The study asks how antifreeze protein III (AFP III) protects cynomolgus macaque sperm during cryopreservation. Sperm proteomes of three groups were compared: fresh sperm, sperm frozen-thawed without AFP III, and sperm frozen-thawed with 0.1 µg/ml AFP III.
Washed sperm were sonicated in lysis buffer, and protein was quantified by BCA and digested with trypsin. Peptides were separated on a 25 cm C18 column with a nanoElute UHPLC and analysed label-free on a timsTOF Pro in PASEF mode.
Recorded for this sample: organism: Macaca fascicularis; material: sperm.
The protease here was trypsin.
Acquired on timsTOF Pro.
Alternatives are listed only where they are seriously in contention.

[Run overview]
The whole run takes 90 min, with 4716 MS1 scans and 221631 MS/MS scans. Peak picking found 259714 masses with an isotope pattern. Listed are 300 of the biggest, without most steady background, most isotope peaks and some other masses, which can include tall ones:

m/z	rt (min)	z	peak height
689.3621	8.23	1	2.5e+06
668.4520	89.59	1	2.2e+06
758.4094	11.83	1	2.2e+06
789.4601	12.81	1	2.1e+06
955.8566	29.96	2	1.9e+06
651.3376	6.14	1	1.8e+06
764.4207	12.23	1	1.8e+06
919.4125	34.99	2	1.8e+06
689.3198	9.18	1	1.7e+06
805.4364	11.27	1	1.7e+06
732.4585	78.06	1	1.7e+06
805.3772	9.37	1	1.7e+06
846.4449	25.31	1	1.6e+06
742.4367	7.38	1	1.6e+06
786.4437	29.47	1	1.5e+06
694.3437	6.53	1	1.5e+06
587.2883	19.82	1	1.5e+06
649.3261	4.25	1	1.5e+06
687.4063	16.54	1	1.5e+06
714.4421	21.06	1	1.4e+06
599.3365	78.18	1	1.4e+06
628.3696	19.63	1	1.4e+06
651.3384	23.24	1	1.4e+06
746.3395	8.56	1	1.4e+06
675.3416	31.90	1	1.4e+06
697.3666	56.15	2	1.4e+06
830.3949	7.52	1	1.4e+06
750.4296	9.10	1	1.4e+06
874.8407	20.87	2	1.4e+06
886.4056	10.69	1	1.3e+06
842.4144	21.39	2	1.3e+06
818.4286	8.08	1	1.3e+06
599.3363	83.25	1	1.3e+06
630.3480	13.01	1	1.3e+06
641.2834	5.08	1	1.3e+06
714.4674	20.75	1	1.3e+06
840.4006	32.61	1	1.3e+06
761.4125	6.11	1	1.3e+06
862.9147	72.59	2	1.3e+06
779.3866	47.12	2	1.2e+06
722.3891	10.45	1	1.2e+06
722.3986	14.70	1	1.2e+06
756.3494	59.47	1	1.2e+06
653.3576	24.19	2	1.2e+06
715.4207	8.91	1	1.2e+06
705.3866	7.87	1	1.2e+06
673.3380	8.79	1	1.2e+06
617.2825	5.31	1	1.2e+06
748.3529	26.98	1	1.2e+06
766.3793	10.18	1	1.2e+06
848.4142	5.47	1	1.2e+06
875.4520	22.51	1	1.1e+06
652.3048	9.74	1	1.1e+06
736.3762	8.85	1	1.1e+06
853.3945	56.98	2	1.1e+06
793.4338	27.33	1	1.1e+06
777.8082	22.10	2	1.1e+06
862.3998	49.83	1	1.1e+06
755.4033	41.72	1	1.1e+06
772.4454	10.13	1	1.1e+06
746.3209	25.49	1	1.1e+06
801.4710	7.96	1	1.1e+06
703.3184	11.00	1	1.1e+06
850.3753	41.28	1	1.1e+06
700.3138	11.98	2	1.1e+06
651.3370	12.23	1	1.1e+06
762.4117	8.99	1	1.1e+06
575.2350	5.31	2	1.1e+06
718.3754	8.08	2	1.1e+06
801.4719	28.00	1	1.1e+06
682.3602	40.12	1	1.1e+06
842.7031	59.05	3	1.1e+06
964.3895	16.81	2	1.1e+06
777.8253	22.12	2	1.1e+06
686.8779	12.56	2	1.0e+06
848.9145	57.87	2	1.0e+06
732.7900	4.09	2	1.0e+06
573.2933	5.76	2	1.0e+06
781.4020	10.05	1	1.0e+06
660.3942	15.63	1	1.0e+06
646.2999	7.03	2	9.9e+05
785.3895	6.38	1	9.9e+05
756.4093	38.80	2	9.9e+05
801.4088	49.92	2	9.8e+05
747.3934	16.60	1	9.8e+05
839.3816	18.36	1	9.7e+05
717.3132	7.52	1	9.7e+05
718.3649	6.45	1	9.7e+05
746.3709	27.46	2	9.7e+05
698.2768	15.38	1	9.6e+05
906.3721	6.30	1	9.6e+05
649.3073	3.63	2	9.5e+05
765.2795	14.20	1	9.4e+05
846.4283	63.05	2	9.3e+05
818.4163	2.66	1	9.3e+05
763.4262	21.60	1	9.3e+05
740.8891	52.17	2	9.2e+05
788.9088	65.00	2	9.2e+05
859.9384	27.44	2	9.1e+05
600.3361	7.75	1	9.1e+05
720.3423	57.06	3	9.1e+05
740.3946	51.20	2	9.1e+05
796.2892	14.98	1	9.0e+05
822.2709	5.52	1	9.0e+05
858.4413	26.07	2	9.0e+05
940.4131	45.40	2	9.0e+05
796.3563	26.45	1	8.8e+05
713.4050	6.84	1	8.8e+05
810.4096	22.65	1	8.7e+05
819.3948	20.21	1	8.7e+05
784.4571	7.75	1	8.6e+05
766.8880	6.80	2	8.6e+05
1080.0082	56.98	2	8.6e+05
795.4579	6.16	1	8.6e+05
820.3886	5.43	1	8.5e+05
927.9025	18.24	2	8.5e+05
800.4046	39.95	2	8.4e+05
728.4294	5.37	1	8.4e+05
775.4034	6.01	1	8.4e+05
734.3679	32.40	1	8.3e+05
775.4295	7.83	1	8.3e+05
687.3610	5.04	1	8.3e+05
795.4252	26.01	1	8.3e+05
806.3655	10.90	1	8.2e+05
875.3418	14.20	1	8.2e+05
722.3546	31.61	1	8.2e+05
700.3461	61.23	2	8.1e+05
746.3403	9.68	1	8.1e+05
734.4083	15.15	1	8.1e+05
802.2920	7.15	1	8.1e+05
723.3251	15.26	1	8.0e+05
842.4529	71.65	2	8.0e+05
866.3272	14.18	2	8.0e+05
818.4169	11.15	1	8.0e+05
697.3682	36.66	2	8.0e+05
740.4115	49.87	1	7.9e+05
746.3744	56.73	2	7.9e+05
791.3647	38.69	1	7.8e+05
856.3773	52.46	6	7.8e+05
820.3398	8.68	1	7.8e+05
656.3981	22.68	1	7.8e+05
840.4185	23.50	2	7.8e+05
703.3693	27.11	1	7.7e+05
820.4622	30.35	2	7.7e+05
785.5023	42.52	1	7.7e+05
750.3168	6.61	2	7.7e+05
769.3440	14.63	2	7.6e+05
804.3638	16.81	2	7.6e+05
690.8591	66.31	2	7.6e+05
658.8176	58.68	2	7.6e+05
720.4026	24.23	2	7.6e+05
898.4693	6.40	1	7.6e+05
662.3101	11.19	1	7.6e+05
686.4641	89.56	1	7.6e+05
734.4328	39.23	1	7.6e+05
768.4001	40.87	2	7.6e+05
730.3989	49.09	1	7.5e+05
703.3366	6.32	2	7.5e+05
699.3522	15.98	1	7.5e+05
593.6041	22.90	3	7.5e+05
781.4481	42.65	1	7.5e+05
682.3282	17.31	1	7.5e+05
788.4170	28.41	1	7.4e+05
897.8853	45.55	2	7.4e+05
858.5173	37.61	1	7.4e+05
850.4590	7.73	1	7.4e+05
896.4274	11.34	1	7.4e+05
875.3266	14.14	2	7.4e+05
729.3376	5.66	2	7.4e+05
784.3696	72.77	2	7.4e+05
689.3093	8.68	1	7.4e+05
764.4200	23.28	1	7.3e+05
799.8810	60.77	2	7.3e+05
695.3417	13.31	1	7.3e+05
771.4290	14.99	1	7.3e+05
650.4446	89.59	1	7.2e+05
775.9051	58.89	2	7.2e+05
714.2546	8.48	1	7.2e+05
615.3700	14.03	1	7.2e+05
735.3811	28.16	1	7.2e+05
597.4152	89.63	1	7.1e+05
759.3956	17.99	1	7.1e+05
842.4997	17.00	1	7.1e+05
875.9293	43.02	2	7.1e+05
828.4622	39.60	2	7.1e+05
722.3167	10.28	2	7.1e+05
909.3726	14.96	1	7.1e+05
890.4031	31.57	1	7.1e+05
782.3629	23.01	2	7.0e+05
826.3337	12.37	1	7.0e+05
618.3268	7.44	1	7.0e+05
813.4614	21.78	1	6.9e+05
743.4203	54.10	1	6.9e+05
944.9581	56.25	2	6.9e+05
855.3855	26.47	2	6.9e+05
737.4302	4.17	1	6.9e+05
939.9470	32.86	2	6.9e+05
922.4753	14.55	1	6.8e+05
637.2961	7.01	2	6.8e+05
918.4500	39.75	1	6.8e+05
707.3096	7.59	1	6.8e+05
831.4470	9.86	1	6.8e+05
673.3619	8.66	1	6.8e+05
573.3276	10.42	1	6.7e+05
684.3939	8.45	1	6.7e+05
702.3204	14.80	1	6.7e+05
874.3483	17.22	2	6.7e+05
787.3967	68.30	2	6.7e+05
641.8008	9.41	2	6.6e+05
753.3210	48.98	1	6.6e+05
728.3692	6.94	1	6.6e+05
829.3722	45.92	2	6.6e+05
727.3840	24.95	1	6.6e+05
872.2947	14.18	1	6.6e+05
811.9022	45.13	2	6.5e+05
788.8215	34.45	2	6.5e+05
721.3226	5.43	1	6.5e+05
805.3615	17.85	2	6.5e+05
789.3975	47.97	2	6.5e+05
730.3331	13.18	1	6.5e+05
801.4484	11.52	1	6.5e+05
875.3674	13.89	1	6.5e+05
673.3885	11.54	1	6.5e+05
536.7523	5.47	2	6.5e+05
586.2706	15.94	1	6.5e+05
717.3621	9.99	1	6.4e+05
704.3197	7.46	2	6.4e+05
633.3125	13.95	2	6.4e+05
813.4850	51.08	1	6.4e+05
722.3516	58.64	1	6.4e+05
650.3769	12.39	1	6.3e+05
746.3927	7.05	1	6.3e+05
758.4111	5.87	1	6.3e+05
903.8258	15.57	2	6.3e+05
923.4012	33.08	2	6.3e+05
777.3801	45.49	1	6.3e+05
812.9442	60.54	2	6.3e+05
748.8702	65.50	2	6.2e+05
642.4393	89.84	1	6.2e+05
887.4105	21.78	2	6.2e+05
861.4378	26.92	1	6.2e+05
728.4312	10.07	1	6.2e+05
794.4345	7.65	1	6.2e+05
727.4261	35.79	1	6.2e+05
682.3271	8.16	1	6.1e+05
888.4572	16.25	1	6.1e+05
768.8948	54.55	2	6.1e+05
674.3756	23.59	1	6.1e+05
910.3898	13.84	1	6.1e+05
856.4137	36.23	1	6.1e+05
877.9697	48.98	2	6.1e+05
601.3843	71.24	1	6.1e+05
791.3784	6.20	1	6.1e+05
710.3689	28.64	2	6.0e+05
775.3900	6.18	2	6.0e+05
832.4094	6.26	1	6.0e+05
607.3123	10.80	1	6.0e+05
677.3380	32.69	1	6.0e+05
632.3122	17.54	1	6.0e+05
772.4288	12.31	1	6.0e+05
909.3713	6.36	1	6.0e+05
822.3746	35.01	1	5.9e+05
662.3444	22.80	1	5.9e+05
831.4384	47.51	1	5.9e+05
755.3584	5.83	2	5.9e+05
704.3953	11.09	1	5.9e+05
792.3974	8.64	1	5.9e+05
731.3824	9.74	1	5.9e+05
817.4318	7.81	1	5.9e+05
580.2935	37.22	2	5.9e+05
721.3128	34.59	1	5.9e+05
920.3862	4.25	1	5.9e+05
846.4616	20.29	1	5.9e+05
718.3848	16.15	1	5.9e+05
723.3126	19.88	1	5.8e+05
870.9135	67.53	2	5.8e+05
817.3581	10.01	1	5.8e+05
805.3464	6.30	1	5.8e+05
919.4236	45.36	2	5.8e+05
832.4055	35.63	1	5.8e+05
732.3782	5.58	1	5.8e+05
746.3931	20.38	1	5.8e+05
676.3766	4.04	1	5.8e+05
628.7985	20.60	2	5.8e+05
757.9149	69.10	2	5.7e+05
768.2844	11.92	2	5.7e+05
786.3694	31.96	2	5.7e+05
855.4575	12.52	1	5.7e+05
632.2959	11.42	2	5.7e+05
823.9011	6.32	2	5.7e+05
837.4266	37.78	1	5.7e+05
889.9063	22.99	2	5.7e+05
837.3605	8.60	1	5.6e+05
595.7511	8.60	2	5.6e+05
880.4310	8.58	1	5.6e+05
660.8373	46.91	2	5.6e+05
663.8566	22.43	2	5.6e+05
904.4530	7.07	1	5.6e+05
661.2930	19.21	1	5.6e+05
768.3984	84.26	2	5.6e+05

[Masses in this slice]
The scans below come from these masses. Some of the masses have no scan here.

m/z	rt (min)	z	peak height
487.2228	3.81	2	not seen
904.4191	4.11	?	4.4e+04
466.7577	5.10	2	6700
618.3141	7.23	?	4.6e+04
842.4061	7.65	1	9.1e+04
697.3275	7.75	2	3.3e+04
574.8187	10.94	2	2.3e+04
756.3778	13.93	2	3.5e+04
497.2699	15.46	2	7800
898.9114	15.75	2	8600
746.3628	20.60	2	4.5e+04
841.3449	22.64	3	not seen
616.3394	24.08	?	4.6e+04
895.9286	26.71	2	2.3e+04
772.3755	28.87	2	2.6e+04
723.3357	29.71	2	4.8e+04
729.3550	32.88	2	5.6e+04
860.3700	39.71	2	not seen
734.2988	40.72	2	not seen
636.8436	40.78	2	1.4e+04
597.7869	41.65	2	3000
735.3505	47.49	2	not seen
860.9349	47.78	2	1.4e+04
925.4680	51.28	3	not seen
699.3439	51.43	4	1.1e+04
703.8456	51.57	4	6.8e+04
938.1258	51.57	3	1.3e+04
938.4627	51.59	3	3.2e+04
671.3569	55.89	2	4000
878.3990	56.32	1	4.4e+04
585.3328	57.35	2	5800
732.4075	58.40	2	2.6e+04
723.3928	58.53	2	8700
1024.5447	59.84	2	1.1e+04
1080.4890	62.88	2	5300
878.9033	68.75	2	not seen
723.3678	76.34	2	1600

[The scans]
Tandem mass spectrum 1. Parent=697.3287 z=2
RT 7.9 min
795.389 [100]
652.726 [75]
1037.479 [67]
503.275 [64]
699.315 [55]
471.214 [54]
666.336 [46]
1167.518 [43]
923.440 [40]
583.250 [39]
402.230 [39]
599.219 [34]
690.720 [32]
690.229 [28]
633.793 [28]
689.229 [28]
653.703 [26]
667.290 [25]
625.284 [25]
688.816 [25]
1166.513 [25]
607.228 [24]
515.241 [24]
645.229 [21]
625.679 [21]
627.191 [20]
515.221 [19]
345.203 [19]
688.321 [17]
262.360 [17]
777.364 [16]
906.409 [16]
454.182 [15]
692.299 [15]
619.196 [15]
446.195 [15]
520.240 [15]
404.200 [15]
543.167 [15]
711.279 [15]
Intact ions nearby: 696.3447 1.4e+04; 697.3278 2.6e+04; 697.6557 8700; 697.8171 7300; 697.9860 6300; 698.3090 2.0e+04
Peak annotations:
345.203,y(3)
402.230,y(4)
503.275,y(5)
666.336,y(6)
795.389,y(7)
923.440,y(8)
1037.479,y(9)
1166.513,y(10)
471.214,b(5)
777.364,y(7)-H2O
906.409,y(8)-NH3
454.182,b(5)-NH3
711.279,b(7)-NH3
688.321,prec-H2O^2
688.816,prec-NH3^2
Best candidate: AGVENQEYTGPTK, secure, 99%

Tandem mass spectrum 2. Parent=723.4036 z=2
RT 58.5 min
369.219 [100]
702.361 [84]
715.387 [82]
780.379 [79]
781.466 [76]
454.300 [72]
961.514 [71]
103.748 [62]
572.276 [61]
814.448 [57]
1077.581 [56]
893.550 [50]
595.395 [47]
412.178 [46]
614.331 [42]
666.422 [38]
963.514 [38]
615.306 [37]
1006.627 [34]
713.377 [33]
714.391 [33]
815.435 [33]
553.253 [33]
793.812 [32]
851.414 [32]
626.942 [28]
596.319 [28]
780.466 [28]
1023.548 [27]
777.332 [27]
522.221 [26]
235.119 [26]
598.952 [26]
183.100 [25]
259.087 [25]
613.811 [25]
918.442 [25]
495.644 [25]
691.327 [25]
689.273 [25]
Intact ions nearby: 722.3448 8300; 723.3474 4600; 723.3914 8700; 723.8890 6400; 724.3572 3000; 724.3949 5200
Peak annotations:
369.219,y(3)
666.422,y(6)
780.466,y(7)
893.550,y(8)
1006.627,y(9)
553.253,b(5)
780.379,b(7)
851.414,b(8)
1077.581,b(10)
714.391,prec-H2O^2
Best candidate: QAE[-18.0106]EILNAILPPR, uncertain, 45%; alternatively QAEE[-18.0106]ILNAILPPR, uncertain, 45%
Too few site-determining ions to place the modification firmly.

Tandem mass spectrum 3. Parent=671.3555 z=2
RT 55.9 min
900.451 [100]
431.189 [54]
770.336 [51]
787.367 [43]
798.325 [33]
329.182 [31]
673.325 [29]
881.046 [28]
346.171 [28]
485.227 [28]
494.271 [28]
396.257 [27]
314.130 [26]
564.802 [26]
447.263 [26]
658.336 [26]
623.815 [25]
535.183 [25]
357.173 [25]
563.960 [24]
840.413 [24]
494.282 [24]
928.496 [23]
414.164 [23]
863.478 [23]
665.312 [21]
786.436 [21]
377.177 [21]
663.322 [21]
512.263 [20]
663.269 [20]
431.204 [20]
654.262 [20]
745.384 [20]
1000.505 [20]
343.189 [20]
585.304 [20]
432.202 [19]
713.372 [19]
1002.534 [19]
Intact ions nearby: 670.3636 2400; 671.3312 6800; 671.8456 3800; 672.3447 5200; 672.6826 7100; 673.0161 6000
Peak annotations:
431.204,y(3)
673.325,y(5)
787.367,y(6)
900.451,y(7)
770.336,y(6)-NH3
329.182,internal TGAV
Best candidate: LTGAVINEIFQH, favoured, 70%; alternatively another sequence or form, outside chance, 30%

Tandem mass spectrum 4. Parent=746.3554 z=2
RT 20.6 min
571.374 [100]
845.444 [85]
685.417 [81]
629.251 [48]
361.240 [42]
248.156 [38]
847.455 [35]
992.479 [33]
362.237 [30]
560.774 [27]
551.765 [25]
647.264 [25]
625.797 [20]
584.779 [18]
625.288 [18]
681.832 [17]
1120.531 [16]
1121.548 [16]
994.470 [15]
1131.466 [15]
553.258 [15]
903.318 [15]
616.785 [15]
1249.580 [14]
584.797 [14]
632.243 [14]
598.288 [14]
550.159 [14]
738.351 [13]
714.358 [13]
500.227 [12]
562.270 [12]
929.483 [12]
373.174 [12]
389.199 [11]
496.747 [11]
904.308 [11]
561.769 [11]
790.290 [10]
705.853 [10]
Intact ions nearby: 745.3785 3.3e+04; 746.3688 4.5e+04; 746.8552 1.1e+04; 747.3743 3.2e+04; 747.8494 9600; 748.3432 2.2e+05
Peak annotations:
248.156,y(2)
361.240,y(3)
571.374,y(5)
685.417,y(6)
845.444,y(7)
992.479,y(8)
496.747,y(8)^2
1120.531,y(9)
560.774,y(9)^2
1249.580,y(10)
625.288,y(10)^2
681.832,y(11)^2
500.227,b(4)
647.264,b(5)
1131.466,b(9)
551.765,y(9)-H2O^2
616.785,y(10)-NH3^2
629.251,b(5)-H2O
903.318,b(7)-H2O
904.308,b(7)-NH3
714.358,prec-CH4SO^2
Best candidate: ELEQM[+15.9949]C[+57.0215]NPIITK, secure, 99%

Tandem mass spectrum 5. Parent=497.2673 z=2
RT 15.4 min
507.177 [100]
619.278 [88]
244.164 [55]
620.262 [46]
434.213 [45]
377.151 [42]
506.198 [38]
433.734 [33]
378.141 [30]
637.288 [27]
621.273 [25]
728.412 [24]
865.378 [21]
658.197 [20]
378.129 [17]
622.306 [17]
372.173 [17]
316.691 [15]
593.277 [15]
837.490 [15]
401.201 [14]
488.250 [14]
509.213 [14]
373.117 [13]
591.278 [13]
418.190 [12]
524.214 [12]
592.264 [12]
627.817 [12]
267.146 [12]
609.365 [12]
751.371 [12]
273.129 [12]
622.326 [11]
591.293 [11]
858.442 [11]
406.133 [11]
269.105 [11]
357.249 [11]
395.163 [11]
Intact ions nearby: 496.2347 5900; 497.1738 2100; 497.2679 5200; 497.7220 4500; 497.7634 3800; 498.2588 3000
Peak annotations:
244.164,y(2)
357.249,y(3)
728.412,y(6)
395.163,b(3)
524.214,b(4)
637.288,b(5)
377.151,b(3)-H2O
378.141,b(3)-NH3
506.198,b(4)-H2O
507.177,b(4)-NH3
619.278,b(5)-H2O
620.262,b(5)-NH3
372.173,internal EEL
Best candidate: QHEELLPK, secure, 98%

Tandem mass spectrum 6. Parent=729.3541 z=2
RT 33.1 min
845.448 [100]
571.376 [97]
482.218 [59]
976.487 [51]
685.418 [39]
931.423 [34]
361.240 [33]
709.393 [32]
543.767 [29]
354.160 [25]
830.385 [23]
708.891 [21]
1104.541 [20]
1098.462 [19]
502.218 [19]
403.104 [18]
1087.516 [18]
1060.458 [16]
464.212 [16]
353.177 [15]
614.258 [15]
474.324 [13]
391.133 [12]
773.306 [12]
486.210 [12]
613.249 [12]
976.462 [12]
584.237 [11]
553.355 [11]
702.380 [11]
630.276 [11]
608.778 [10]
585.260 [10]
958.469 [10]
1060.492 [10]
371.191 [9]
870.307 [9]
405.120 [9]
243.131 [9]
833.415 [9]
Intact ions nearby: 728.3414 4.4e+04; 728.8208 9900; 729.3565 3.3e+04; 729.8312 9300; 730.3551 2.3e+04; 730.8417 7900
Against scan 4, this peptide measures about 34.00 Da lighter. Recurring here: that scan's y(3), y(5), y(6) and y(7).
Peak annotations:
361.240,y(3)
474.324,y(4)
571.376,y(5)
685.418,y(6)
845.448,y(7)
976.487,y(8)
1104.541,y(9)
243.131,b(2)
354.160,b(3)
482.218,b(4)
958.469,y(8)-H2O
1087.516,y(9)-NH3
543.767,y(9)-H2O^2
464.212,b(4)-H2O
870.307,b(7)-NH3
353.177,internal LE[-18.0106]Q
Best candidate: ELE[-18.0106]QMC[+57.0215]NPIITK, favoured, 80%; alternatively E[-18.0106]LEQMC[+57.0215]NPIITK, outside chance, 10%
Too few site-determining ions to place the modification firmly.

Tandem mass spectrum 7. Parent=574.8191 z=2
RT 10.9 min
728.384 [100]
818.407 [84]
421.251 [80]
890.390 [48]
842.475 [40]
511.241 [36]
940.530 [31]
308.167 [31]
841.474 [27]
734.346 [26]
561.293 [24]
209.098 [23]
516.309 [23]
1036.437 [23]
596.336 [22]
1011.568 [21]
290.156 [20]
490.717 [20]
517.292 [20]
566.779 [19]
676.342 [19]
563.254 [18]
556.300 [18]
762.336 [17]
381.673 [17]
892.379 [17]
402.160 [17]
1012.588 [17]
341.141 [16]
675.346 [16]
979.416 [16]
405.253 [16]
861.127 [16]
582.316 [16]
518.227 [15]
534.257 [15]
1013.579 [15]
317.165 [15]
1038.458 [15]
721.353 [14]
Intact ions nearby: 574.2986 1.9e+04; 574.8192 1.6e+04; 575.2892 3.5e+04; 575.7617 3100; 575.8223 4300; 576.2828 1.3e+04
Peak annotations:
516.309,y(5)
728.384,y(7)
841.474,y(8)
940.530,y(9)
1011.568,y(10)
209.098,b(2)
308.167,b(3)
421.251,b(4)
317.165,b(6)^2
818.407,b(8)
290.156,b(3)-H2O
341.141,internal PDQ
511.241,internal PDQGI
Best candidate: HAVLPDQGIAK, secure, 99%

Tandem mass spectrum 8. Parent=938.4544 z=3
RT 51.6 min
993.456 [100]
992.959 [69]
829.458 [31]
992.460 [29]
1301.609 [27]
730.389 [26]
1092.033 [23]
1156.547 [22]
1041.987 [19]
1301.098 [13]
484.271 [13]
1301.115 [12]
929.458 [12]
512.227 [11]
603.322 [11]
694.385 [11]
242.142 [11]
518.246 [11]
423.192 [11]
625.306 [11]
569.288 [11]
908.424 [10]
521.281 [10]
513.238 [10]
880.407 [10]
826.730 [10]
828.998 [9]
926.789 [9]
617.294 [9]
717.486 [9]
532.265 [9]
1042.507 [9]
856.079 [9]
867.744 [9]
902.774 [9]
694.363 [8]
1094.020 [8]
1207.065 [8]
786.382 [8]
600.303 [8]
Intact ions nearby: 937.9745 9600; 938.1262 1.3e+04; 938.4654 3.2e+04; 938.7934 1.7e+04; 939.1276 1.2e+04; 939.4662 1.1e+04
Peak annotations:
992.959,y(17)^2
1042.507,y(18)^2
1092.033,y(19)^2
1156.547,y(20)^2
1207.065,y(21)^2
1301.115,y(23)^2
867.744,y(23)^3
730.389,b(7)
829.458,b(8)
484.271,b(5)-H2O
993.456,y(17)^2 M+1
1301.609,y(23)^2 M+1
Best candidate: IVSTTEVVPALDDLN[+0.9840]SHVTC[+57.0215]SVYHR, uncertain, 50%; alternatively another sequence or form, uncertain, 50%

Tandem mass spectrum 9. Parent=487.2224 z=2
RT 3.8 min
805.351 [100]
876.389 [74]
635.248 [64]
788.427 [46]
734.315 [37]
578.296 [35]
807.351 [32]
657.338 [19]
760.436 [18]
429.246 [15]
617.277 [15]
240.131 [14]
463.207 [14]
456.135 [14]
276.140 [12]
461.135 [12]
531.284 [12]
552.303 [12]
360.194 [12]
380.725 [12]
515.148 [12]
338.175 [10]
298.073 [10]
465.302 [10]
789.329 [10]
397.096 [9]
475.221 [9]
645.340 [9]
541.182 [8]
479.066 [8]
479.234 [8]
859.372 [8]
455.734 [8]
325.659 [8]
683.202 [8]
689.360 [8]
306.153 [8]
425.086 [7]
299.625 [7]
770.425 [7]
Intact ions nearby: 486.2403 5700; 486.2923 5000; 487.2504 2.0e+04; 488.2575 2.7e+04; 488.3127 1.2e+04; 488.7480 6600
Peak annotations:
360.194,y(3)
475.221,y(4)
635.248,y(5)
734.315,y(6)
805.351,y(7)
876.389,y(8)
240.131,b(3)
Best candidate: PAAVC[+57.0215]DNAR, secure, 99%

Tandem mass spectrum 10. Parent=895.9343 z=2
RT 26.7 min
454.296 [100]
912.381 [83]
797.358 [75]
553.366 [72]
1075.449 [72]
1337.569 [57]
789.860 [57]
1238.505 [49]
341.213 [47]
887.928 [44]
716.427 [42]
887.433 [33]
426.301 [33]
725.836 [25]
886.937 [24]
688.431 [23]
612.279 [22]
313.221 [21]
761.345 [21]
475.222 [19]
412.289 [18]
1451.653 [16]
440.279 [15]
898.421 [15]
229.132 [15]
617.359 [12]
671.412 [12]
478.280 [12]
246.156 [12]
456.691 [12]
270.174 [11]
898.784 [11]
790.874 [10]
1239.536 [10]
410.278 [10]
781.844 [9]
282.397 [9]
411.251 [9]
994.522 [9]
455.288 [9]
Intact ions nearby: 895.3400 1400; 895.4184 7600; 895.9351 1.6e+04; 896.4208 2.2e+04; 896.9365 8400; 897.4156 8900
Peak annotations:
246.156,y(2)
475.222,y(4)
612.279,y(5)
797.358,y(7)
912.381,y(8)
456.691,y(8)^2
1075.449,y(9)
1238.505,y(10)
1337.569,y(11)
725.836,y(12)^2
761.345,y(13)^2
789.860,y(14)^2
270.174,b(3)
341.213,b(4)
454.296,b(5)
553.366,b(6)
716.427,b(7)
994.522,b(9)
229.132,y(2)-NH3
313.221,a(4)
426.301,a(5)
688.431,a(7)
886.937,prec-H2O^2
887.433,prec-NH3^2
887.928,prec-NH3^2 M+1
Best candidate: LVGAIVYYDGQHNDAR, secure, 99%

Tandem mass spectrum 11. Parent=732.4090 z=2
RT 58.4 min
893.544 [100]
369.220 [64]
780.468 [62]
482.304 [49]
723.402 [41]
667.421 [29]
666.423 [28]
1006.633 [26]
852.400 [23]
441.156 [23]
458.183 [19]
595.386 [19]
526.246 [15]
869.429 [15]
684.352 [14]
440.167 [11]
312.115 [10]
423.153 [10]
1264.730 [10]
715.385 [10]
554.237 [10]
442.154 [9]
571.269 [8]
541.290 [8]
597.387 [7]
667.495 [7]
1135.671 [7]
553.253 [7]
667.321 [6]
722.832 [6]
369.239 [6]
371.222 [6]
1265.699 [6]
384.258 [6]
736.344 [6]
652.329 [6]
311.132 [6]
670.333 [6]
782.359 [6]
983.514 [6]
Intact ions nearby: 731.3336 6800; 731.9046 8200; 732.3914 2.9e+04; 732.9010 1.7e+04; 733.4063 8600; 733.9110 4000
Peak annotations:
369.220,y(3)
482.304,y(4)
595.386,y(5)
666.423,y(6)
780.468,y(7)
893.544,y(8)
1006.633,y(9)
1135.671,y(10)
1264.730,y(11)
458.183,b(4)
571.269,b(5)
684.352,b(6)
869.429,b(8)
311.132,b(3)-H2O
312.115,b(3)-NH3
440.167,b(4)-H2O
441.156,b(4)-NH3
553.253,b(5)-H2O
554.237,b(5)-NH3
667.321,b(6)-NH3
852.400,b(8)-NH3
723.402,prec-H2O^2
Best candidate: QAEEILNAILPPR, secure, 99%

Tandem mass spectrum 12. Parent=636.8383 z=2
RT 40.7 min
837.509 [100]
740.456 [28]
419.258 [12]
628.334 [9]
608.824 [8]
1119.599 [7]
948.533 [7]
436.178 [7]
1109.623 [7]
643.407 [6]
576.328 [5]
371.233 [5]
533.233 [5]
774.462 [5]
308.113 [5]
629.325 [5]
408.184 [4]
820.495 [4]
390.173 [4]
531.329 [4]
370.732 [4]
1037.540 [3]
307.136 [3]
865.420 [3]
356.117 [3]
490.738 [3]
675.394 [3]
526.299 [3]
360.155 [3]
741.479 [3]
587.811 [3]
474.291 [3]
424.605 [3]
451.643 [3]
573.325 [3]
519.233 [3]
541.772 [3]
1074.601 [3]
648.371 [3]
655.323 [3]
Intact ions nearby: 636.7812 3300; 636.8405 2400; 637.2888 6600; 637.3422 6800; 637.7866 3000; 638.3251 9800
Peak annotations:
643.407,y(5)
740.456,y(6)
370.732,y(6)^2
837.509,y(7)
419.258,y(7)^2
1109.623,y(10)
436.178,b(4)
533.233,b(5)
948.533,y(8)-NH3
408.184,a(4)
628.334,prec-NH3^2
Best candidate: YGSQPPIELLR, probable, 90%

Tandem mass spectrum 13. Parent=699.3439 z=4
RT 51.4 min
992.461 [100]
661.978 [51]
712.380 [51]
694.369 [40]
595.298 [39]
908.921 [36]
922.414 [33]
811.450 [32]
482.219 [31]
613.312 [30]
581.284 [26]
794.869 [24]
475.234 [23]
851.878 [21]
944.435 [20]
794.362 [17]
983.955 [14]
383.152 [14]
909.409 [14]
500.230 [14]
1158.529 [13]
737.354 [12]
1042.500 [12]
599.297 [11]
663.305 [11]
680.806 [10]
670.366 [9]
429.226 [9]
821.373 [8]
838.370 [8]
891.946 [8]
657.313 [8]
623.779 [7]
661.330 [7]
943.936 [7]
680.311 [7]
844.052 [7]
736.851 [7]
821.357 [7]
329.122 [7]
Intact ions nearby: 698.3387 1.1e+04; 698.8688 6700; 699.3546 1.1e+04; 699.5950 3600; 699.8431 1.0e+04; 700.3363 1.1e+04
Peak annotations:
475.234,y(3)
661.330,y(5)
821.373,y(6)
922.414,y(7)
1158.529,y(9)
680.311,y(11)^2
736.851,y(12)^2
794.362,y(13)^2
851.878,y(14)^2
943.936,y(16)^2
992.461,y(17)^2
661.978,y(17)^3
613.312,b(6)
712.380,b(7)
811.450,b(8)
983.955,y(17)-NH3^2
595.298,b(6)-H2O
694.369,b(7)-H2O
680.806,y(11)^2 M+1
737.354,y(12)^2 M+1
794.869,y(13)^2 M+1
Best candidate: IVST[-18.0106]TEVVPALDDLNSHVTC[+57.0215]SVYHR, outside chance, 25%; alternatively IVSTT[-18.0106]EVVPALDDLNSHVTC[+57.0215]SVYHR, outside chance, 25%; alternatively IVS[-18.0106]TTEVVPALDDLNSHVTC[+57.0215]SVYHR, outside chance, 20%; alternatively IVSTTE[-18.0106]VVPALDDLNSHVTC[+57.0215]SVYHR, outside chance, 15%
Too few site-determining ions to place the modification firmly.

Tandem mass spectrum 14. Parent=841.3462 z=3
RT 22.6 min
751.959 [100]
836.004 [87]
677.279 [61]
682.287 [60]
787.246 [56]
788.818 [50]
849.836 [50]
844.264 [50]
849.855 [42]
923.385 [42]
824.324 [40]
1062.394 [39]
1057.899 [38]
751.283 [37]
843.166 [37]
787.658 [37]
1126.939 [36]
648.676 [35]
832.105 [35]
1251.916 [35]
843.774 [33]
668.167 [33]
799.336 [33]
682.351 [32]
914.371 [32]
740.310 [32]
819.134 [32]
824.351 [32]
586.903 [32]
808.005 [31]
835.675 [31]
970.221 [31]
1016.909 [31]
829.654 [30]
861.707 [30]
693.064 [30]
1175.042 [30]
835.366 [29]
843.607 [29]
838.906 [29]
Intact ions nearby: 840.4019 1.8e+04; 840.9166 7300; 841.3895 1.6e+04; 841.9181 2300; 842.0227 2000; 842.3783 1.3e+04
Peak annotations:
677.279,y(6)
824.351,y(7)
682.287,b(12)^2
849.855,b(15)^2
923.385,b(16)^2
914.371,b(16)-H2O^2
835.366,prec-H2O^3
835.675,prec-NH3^3
836.004,prec-NH3^3 M+1
Best candidate: TAVHSEFMHDHADYGFPSC[+57.0215]EGK, uncertain, 55%; alternatively another sequence or form, uncertain, 45%

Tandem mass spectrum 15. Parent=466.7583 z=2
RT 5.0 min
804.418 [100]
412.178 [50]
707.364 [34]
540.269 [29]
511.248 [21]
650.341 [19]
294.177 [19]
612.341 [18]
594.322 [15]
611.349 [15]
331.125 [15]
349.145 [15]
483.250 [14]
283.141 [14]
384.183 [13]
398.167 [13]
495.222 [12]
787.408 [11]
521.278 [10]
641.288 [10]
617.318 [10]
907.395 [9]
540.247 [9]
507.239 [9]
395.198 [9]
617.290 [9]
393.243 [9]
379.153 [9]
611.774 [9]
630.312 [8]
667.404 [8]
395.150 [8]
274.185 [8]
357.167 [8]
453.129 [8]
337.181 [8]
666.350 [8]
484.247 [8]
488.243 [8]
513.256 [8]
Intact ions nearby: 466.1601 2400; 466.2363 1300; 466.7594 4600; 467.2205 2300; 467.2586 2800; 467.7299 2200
Peak annotations:
294.177,y(2)
393.243,y(3)
650.341,y(5)
707.364,y(6)
804.418,y(7)
540.269,b(5)
412.178,internal PGQE
Best candidate: KPGQEVFK, secure, 99%

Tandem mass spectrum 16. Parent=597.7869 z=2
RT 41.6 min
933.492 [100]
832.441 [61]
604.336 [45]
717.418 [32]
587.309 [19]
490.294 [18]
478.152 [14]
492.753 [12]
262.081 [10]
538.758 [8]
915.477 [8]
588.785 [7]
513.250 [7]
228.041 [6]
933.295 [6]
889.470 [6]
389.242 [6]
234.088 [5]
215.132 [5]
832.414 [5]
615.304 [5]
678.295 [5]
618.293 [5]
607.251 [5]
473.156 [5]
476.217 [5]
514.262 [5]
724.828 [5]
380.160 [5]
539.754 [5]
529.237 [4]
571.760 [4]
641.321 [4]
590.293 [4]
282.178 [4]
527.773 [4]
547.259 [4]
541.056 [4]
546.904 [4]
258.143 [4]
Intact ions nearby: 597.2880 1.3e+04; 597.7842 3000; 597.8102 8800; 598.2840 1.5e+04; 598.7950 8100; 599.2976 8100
Peak annotations:
389.242,y(3)
490.294,y(4)
604.336,y(5)
717.418,y(6)
832.441,y(7)
933.492,y(8)
547.259,y(9)^2
262.081,b(2)
478.152,b(4)
587.309,y(5)-NH3
915.477,y(8)-H2O
538.758,y(9)-NH3^2
234.088,a(2)
588.785,prec-H2O^2
Best candidate: TC[+57.0215]TDINTLTR, secure, 99%

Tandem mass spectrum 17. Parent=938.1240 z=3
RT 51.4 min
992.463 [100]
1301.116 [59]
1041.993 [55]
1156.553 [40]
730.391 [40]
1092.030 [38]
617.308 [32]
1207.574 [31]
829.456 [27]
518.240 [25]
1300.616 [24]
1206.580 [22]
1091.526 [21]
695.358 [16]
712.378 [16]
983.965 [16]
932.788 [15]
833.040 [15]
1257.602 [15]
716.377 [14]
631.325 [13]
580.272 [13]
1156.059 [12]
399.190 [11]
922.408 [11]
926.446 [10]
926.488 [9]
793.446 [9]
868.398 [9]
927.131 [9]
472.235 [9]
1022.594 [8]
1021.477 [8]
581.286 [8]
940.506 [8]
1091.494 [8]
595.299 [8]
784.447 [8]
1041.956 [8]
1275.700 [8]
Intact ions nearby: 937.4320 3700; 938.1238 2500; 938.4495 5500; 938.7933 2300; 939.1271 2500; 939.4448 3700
Peak annotations:
922.408,y(7)
1021.477,y(8)
992.463,y(17)^2
1041.993,y(18)^2
1091.526,y(19)^2
1156.059,y(20)^2
1206.580,y(21)^2
1300.616,y(23)^2
631.325,b(6)
730.391,b(7)
829.456,b(8)
712.378,b(7)-H2O
1092.030,y(19)^2 M+1
1301.116,y(23)^2 M+1
Best candidate: IVSTTEVVPALDDLNSHVTC[+57.0215]SVYHR, probable, 90%

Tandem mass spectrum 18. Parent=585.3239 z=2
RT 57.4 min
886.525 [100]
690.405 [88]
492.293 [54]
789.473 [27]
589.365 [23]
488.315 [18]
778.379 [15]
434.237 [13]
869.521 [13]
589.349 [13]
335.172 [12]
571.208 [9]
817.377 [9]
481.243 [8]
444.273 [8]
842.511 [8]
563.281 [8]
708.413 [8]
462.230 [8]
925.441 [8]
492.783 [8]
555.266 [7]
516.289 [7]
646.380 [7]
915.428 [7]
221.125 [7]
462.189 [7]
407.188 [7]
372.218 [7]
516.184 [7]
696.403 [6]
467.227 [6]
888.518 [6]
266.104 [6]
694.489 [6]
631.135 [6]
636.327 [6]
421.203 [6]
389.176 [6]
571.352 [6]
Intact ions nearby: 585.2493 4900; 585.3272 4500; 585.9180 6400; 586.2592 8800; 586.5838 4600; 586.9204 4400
Peak annotations:
488.315,y(4)
589.365,y(5)
690.405,y(6)
789.473,y(7)
886.525,y(8)
492.293,y(9)^2
372.218,y(3)-NH3
571.352,y(5)-H2O
462.230,b(5)-H2O
563.281,b(6)-H2O
Best candidate: EGPPVTTVLTR, secure, 99%

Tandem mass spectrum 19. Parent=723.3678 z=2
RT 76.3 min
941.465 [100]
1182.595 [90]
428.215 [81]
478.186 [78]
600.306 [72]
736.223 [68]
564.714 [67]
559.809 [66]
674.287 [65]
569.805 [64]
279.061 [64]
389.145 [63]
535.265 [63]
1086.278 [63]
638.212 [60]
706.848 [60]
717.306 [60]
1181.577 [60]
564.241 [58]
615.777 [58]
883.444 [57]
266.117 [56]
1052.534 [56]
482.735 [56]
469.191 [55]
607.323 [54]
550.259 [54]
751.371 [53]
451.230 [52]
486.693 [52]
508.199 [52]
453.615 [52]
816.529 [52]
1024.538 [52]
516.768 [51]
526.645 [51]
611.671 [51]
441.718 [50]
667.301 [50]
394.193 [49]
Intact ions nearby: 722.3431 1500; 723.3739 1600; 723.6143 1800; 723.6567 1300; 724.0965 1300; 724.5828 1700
Peak annotations:
394.193,y(3)
600.306,b(7)
1052.534,b(13)
1181.577,b(14)
Best candidate: LGFGGPAGPGAGLEVF, uncertain, 40%; alternatively another sequence or form, uncertain, 60%

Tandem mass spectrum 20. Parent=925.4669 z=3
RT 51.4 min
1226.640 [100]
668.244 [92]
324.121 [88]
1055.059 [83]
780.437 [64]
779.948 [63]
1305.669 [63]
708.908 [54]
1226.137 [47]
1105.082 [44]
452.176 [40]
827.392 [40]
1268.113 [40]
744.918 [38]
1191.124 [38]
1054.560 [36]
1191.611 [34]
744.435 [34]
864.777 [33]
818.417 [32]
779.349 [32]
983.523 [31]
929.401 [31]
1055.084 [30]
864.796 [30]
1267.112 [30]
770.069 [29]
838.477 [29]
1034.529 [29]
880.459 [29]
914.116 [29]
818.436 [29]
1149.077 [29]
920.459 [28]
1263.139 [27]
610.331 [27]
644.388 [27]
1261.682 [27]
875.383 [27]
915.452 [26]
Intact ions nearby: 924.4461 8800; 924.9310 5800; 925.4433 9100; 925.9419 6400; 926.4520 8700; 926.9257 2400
Peak annotations:
324.121,y(3)
452.176,y(5)
668.244,y(7)
1267.112,y(25)^2
708.908,b(13)^2
744.435,b(14)^2
779.948,b(15)^2
1226.137,b(24)^2
1226.640,b(24)^2 M+1
Best candidate: LKPAFIKPYGTVTAANSSFLTDGASAM[+15.9949], probable, 90%

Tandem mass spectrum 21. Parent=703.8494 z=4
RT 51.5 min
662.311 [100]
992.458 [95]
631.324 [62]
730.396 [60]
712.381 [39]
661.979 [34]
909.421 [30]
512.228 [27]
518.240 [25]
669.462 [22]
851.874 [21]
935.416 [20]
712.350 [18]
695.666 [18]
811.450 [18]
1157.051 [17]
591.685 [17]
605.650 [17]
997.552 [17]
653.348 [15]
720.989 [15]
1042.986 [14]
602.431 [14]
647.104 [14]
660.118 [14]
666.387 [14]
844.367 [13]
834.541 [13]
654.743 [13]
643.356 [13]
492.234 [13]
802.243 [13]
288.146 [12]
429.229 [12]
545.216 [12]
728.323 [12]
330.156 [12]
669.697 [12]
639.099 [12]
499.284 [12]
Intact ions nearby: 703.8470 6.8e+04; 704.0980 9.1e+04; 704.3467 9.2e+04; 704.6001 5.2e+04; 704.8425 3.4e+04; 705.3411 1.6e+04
Same neutral mass as scan 17, at another charge and at about the same time. Shared peaks include that scan's b(6), b(7) and y(17)^2.
Peak annotations:
851.874,y(14)^2
992.458,y(17)^2
661.979,y(17)^3
631.324,b(6)
730.396,b(7)
997.552,b(10)
935.416,y(16)-NH3^2
712.381,b(7)-H2O
811.450,b(8)-H2O
429.229,internal TEVV
512.228,internal PALDD
Best candidate: IVSTTEVVPALDDLNSHVTC[+57.0215]SVYHR, uncertain, 60%; alternatively another sequence or form, uncertain, 40%

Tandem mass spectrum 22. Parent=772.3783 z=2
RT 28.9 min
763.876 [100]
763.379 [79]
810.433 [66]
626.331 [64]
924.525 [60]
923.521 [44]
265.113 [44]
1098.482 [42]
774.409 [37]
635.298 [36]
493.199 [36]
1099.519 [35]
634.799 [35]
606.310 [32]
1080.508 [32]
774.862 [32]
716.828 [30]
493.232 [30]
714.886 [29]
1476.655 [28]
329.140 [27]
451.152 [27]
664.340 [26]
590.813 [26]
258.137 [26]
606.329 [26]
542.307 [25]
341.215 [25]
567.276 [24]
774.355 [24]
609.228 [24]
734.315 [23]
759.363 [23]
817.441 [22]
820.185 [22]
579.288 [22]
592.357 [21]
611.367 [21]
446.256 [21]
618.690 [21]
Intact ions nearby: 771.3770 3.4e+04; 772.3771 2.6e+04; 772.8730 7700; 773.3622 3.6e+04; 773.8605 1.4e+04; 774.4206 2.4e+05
Peak annotations:
446.256,y(4)
810.433,y(7)
923.521,y(8)
590.813,y(10)^2
626.331,y(11)^2
1080.508,b(9)-H2O
265.113,a(2)
763.379,prec-H2O^2
763.876,prec-NH3^2
329.140,internal AEQ
341.215,internal VQL
Best candidate: EYAEQLHVQLADK, secure, 99%

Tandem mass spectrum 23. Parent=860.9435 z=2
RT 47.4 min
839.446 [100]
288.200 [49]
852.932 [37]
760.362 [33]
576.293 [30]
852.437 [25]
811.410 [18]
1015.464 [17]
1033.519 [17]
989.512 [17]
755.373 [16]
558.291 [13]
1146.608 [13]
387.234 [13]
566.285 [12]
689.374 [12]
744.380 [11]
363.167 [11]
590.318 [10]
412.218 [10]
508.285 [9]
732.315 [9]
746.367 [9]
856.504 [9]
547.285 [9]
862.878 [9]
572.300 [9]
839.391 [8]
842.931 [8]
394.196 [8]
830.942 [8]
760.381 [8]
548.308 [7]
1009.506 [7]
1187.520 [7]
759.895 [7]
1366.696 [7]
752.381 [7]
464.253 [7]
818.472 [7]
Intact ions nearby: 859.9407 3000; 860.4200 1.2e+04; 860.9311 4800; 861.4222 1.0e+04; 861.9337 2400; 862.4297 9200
Peak annotations:
288.200,y(2)
566.285,y(4)
760.381,y(6)
811.410,y(13)^2
576.293,b(5)
689.374,b(6)
1015.464,y(8)-NH3
746.367,y(12)-NH3^2
558.291,b(5)-H2O
852.437,prec-NH3^2
852.932,prec-NH3^2 M+1
Best candidate: VLTDFIK[+43.0058]TGHYDLR, outside chance, 30%; alternatively another sequence or form, favoured, 70%

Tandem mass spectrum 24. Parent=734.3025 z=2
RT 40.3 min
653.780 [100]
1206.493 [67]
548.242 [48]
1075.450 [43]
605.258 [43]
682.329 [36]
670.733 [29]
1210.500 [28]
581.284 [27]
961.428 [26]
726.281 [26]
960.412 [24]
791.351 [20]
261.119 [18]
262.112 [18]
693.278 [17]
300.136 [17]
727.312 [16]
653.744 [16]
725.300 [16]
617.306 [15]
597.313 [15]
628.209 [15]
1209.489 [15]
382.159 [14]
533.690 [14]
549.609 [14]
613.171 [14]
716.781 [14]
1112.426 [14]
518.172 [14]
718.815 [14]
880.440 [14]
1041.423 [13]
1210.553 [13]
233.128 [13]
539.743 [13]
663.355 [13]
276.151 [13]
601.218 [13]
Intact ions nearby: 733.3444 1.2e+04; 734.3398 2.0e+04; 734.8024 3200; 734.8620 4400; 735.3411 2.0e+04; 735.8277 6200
Peak annotations:
581.284,y(5)
682.329,y(6)
1075.450,y(9)
1206.493,y(10)
725.300,prec-H2O^2
Best candidate: FNMDDYTFESAK, favoured, 80%; alternatively another sequence or form, outside chance, 20%

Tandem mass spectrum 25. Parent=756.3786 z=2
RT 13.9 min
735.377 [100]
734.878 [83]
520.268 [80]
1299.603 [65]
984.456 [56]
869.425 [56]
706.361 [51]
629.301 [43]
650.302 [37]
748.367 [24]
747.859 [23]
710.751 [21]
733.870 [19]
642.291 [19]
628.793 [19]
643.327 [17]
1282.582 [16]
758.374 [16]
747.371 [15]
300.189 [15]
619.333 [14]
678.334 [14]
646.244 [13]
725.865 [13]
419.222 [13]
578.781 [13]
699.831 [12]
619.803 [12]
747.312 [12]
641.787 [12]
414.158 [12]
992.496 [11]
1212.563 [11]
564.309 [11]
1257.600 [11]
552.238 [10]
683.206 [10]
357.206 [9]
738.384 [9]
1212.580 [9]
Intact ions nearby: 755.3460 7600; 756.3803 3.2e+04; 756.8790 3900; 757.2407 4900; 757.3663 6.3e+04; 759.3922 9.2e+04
Peak annotations:
419.222,y(4)
520.268,y(5)
619.333,y(6)
706.361,y(7)
869.425,y(8)
984.456,y(9)
1212.580,y(11)
1299.603,y(12)
650.302,y(12)^2
699.831,y(13)^2
300.189,b(3)
357.206,b(4)
643.327,b(6)
992.496,b(9)
1282.582,y(12)-NH3
641.787,y(12)-NH3^2
747.371,prec-H2O^2
747.859,prec-NH3^2
748.367,prec-NH3^2 M+1
Best candidate: IVSGK[+43.0058]DYSVTANSK, probable, 90%

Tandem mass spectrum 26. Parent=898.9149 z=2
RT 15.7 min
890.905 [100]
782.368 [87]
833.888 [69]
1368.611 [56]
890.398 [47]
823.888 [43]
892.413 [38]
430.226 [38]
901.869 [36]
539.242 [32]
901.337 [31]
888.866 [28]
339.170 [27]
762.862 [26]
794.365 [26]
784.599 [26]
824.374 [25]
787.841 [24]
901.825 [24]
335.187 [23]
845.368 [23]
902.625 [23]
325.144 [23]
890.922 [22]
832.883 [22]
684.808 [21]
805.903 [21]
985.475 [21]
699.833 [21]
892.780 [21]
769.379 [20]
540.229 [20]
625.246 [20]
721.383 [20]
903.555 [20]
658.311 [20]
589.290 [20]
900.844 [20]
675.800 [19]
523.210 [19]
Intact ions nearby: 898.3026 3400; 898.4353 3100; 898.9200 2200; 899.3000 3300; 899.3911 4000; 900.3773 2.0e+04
Peak annotations:
430.226,y(4)
539.242,b(4)
985.475,b(8)
782.368,b(14)^2
832.883,b(15)^2
658.311,y(7)-NH3
794.365,y(8)-H2O
675.800,b(12)-NH3^2
823.888,b(15)-H2O^2
824.374,b(15)-NH3^2
890.398,prec-NH3^2
890.905,prec-NH3^2 M+1
Best candidate: LC[+57.0215]QHFEAVHSGTPVTN, uncertain, 45%; alternatively another sequence or form, uncertain, 55%

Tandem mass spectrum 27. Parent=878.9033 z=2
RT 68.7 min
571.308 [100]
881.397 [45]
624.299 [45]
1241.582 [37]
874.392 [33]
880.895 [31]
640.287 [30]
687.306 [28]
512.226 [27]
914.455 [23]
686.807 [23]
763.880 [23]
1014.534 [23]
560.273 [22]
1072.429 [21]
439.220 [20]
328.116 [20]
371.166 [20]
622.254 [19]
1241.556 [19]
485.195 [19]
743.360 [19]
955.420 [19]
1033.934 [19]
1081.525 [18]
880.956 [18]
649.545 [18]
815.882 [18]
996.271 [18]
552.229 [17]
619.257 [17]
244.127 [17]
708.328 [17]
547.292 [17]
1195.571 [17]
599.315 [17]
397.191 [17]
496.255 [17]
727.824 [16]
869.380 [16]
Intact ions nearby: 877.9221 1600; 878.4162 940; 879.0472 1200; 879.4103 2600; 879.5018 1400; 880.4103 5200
Peak annotations:
763.880,y(14)^2
328.116,b(3)
512.226,b(5)
640.287,b(6)
874.392,b(8)
Best candidate: DDPALQFSPSELGFPH, uncertain, 40%; alternatively another sequence or form, uncertain, 60%

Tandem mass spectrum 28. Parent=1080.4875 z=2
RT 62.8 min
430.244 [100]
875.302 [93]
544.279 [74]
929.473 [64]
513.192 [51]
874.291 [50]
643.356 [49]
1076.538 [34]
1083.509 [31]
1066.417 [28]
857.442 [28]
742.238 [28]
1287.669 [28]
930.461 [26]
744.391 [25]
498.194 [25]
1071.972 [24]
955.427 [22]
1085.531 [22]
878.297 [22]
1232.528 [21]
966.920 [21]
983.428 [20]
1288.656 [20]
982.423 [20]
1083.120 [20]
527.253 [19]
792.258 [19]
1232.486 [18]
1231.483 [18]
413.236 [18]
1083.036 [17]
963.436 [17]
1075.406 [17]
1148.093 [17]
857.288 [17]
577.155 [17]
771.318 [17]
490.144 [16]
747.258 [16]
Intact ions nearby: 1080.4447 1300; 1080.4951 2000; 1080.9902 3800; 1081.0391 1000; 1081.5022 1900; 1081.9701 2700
Peak annotations:
430.244,y(3)
544.279,y(4)
643.356,y(5)
744.391,y(6)
929.473,y(8)
1076.538,y(9)
963.436,y(16)^2
513.192,b(4)
874.291,b(7)
1231.483,b(10)
527.253,y(4)-NH3
742.238,b(6)-H2O
1066.417,b(9)-H2O
1071.972,prec-NH3^2
1232.486,b(10) M+1
Best candidate: FSYDC[+57.0215]SNPLFGQTVNPWK, secure, 99%

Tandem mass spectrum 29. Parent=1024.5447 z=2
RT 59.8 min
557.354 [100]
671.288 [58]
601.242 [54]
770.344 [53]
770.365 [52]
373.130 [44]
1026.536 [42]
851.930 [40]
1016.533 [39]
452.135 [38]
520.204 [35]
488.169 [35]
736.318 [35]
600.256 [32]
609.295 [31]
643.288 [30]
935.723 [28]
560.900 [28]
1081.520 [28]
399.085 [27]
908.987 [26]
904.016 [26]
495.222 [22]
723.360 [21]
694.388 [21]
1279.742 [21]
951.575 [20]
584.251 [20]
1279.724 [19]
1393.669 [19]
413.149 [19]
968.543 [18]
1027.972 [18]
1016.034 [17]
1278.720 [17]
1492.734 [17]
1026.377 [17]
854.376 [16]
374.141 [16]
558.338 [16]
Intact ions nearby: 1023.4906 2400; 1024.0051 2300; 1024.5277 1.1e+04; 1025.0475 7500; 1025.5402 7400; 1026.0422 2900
Peak annotations:
557.354,y(5)
1278.720,y(12)
373.130,b(3)
600.256,b(5)
671.288,b(6)
770.365,b(7)
1016.034,prec-NH3^2
1016.533,prec-NH3^2 M+1
1279.724,y(12) M+1
Best candidate: DQENLAVITDHGVVPLLSK, uncertain, 60%; alternatively another sequence or form, uncertain, 40%

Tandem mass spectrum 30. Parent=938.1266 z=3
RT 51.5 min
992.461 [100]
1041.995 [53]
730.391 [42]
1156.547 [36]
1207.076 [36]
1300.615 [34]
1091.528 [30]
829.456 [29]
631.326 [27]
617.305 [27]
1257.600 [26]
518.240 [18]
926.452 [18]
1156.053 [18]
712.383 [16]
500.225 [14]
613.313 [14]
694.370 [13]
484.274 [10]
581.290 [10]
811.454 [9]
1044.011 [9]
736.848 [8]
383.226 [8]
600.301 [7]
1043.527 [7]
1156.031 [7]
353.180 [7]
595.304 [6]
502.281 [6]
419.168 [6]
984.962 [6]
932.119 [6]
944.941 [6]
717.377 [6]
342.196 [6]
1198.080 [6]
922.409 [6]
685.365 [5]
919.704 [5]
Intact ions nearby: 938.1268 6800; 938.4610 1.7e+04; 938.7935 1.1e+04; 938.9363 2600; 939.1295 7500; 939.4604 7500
The same precursor as scan 17 and at about the same time. Shared peaks include scan 17's b(7), b(8), y(7), y(17)^2, y(18)^2, y(19)^2, y(20)^2 and y(23)^2.
Peak annotations:
922.409,y(7)
736.848,y(12)^2
992.461,y(17)^2
1041.995,y(18)^2
1091.528,y(19)^2
1156.053,y(20)^2
1300.615,y(23)^2
502.281,b(5)
631.326,b(6)
730.391,b(7)
829.456,b(8)
383.226,b(4)-H2O
484.274,b(5)-H2O
613.313,b(6)-H2O
712.383,b(7)-H2O
811.454,b(8)-H2O
932.119,prec-H2O^3
1156.547,y(20)^2 M+1
Best candidate: IVSTTEVVPALDDLNSHVTC[+57.0215]SVYHR, probable, 90%

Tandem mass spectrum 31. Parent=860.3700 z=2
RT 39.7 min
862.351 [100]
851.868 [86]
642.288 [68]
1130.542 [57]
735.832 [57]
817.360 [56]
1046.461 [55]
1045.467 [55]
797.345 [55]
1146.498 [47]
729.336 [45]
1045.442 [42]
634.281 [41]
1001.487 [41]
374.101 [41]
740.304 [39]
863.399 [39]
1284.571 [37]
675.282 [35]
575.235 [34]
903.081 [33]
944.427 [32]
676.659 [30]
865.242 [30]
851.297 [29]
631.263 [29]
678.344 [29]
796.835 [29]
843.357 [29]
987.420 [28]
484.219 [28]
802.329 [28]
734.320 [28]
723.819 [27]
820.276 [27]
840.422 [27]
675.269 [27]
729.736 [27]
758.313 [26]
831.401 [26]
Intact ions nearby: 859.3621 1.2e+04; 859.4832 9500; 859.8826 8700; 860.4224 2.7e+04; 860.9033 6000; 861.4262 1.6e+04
Peak annotations:
634.281,y(5)
797.345,y(6)
944.427,y(7)
1045.467,y(8)
1146.498,y(9)
642.288,y(10)^2
675.282,b(5)
758.313,b(6)-H2O
851.868,prec-NH3^2
1046.461,y(8) M+1
Best candidate: SYWHTTFYEGSWR, probable, 90%

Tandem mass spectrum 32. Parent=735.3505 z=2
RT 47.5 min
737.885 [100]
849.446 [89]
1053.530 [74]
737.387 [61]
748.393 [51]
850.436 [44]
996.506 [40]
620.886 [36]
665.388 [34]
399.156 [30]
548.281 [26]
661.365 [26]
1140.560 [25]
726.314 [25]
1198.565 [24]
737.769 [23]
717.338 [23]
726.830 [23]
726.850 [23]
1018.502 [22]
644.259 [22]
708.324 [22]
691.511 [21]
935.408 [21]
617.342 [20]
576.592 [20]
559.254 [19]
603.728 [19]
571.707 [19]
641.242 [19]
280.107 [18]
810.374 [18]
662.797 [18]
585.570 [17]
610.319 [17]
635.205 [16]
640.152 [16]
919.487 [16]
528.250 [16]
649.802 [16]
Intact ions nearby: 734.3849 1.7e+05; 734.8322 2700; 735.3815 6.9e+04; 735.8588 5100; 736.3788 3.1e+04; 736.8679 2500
Peak annotations:
548.281,y(4)
661.365,y(5)
748.393,y(6)
849.446,y(7)
996.506,y(8)
1053.530,y(9)
1140.560,y(10)
399.156,b(6)-H2O
726.830,prec-NH3^2
Best candidate: GGGTGSGFTSLLMER, secure, 99%

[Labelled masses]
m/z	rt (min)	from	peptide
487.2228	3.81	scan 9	PAAVC[+57.0215]DNAR
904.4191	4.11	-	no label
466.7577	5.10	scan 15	KPGQEVFK
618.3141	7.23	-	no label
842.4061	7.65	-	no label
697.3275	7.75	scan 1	AGVENQEYTGPTK
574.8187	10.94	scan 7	HAVLPDQGIAK
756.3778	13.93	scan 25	IVSGK[+43.0058]DYSVTANSK
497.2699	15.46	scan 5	QHEELLPK
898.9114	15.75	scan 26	LC[+57.0215]QHFEAVHSGTPVTN (only a guess)
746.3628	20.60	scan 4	ELEQM[+15.9949]C[+57.0215]NPIITK
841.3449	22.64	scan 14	TAVHSEFMHDHADYGFPSC[+57.0215]EGK (uncertain)
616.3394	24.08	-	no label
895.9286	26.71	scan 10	LVGAIVYYDGQHNDAR
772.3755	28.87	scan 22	EYAEQLHVQLADK
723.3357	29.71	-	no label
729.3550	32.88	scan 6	ELE[-18.0106]QMC[+57.0215]NPIITK (site uncertain)
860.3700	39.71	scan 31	SYWHTTFYEGSWR
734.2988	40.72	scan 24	FNMDDYTFESAK (uncertain)
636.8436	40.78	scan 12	YGSQPPIELLR
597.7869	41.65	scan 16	TC[+57.0215]TDINTLTR
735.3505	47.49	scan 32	GGGTGSGFTSLLMER
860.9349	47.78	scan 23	VLTDFIK[+43.0058]TGHYDLR (only a guess)
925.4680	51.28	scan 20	LKPAFIKPYGTVTAANSSFLTDGASAM[+15.9949]
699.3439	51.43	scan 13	IVST[-18.0106]TEVVPALDDLNSHVTC[+57.0215]SVYHR (site uncertain)
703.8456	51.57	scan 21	IVSTTEVVPALDDLNSHVTC[+57.0215]SVYHR (uncertain)
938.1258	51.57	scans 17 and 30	IVSTTEVVPALDDLNSHVTC[+57.0215]SVYHR
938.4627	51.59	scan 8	IVSTTEVVPALDDLN[+0.9840]SHVTC[+57.0215]SVYHR (uncertain)
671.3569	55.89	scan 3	LTGAVINEIFQH (uncertain)
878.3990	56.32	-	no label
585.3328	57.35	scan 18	EGPPVTTVLTR
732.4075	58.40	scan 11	QAEEILNAILPPR
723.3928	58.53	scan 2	QAE[-18.0106]EILNAILPPR (site uncertain)
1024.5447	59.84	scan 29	DQENLAVITDHGVVPLLSK (uncertain)
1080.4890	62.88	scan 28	FSYDC[+57.0215]SNPLFGQTVNPWK
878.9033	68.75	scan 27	DDPALQFSPSELGFPH (only a guess)
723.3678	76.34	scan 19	LGFGGPAGPGAGLEVF (only a guess)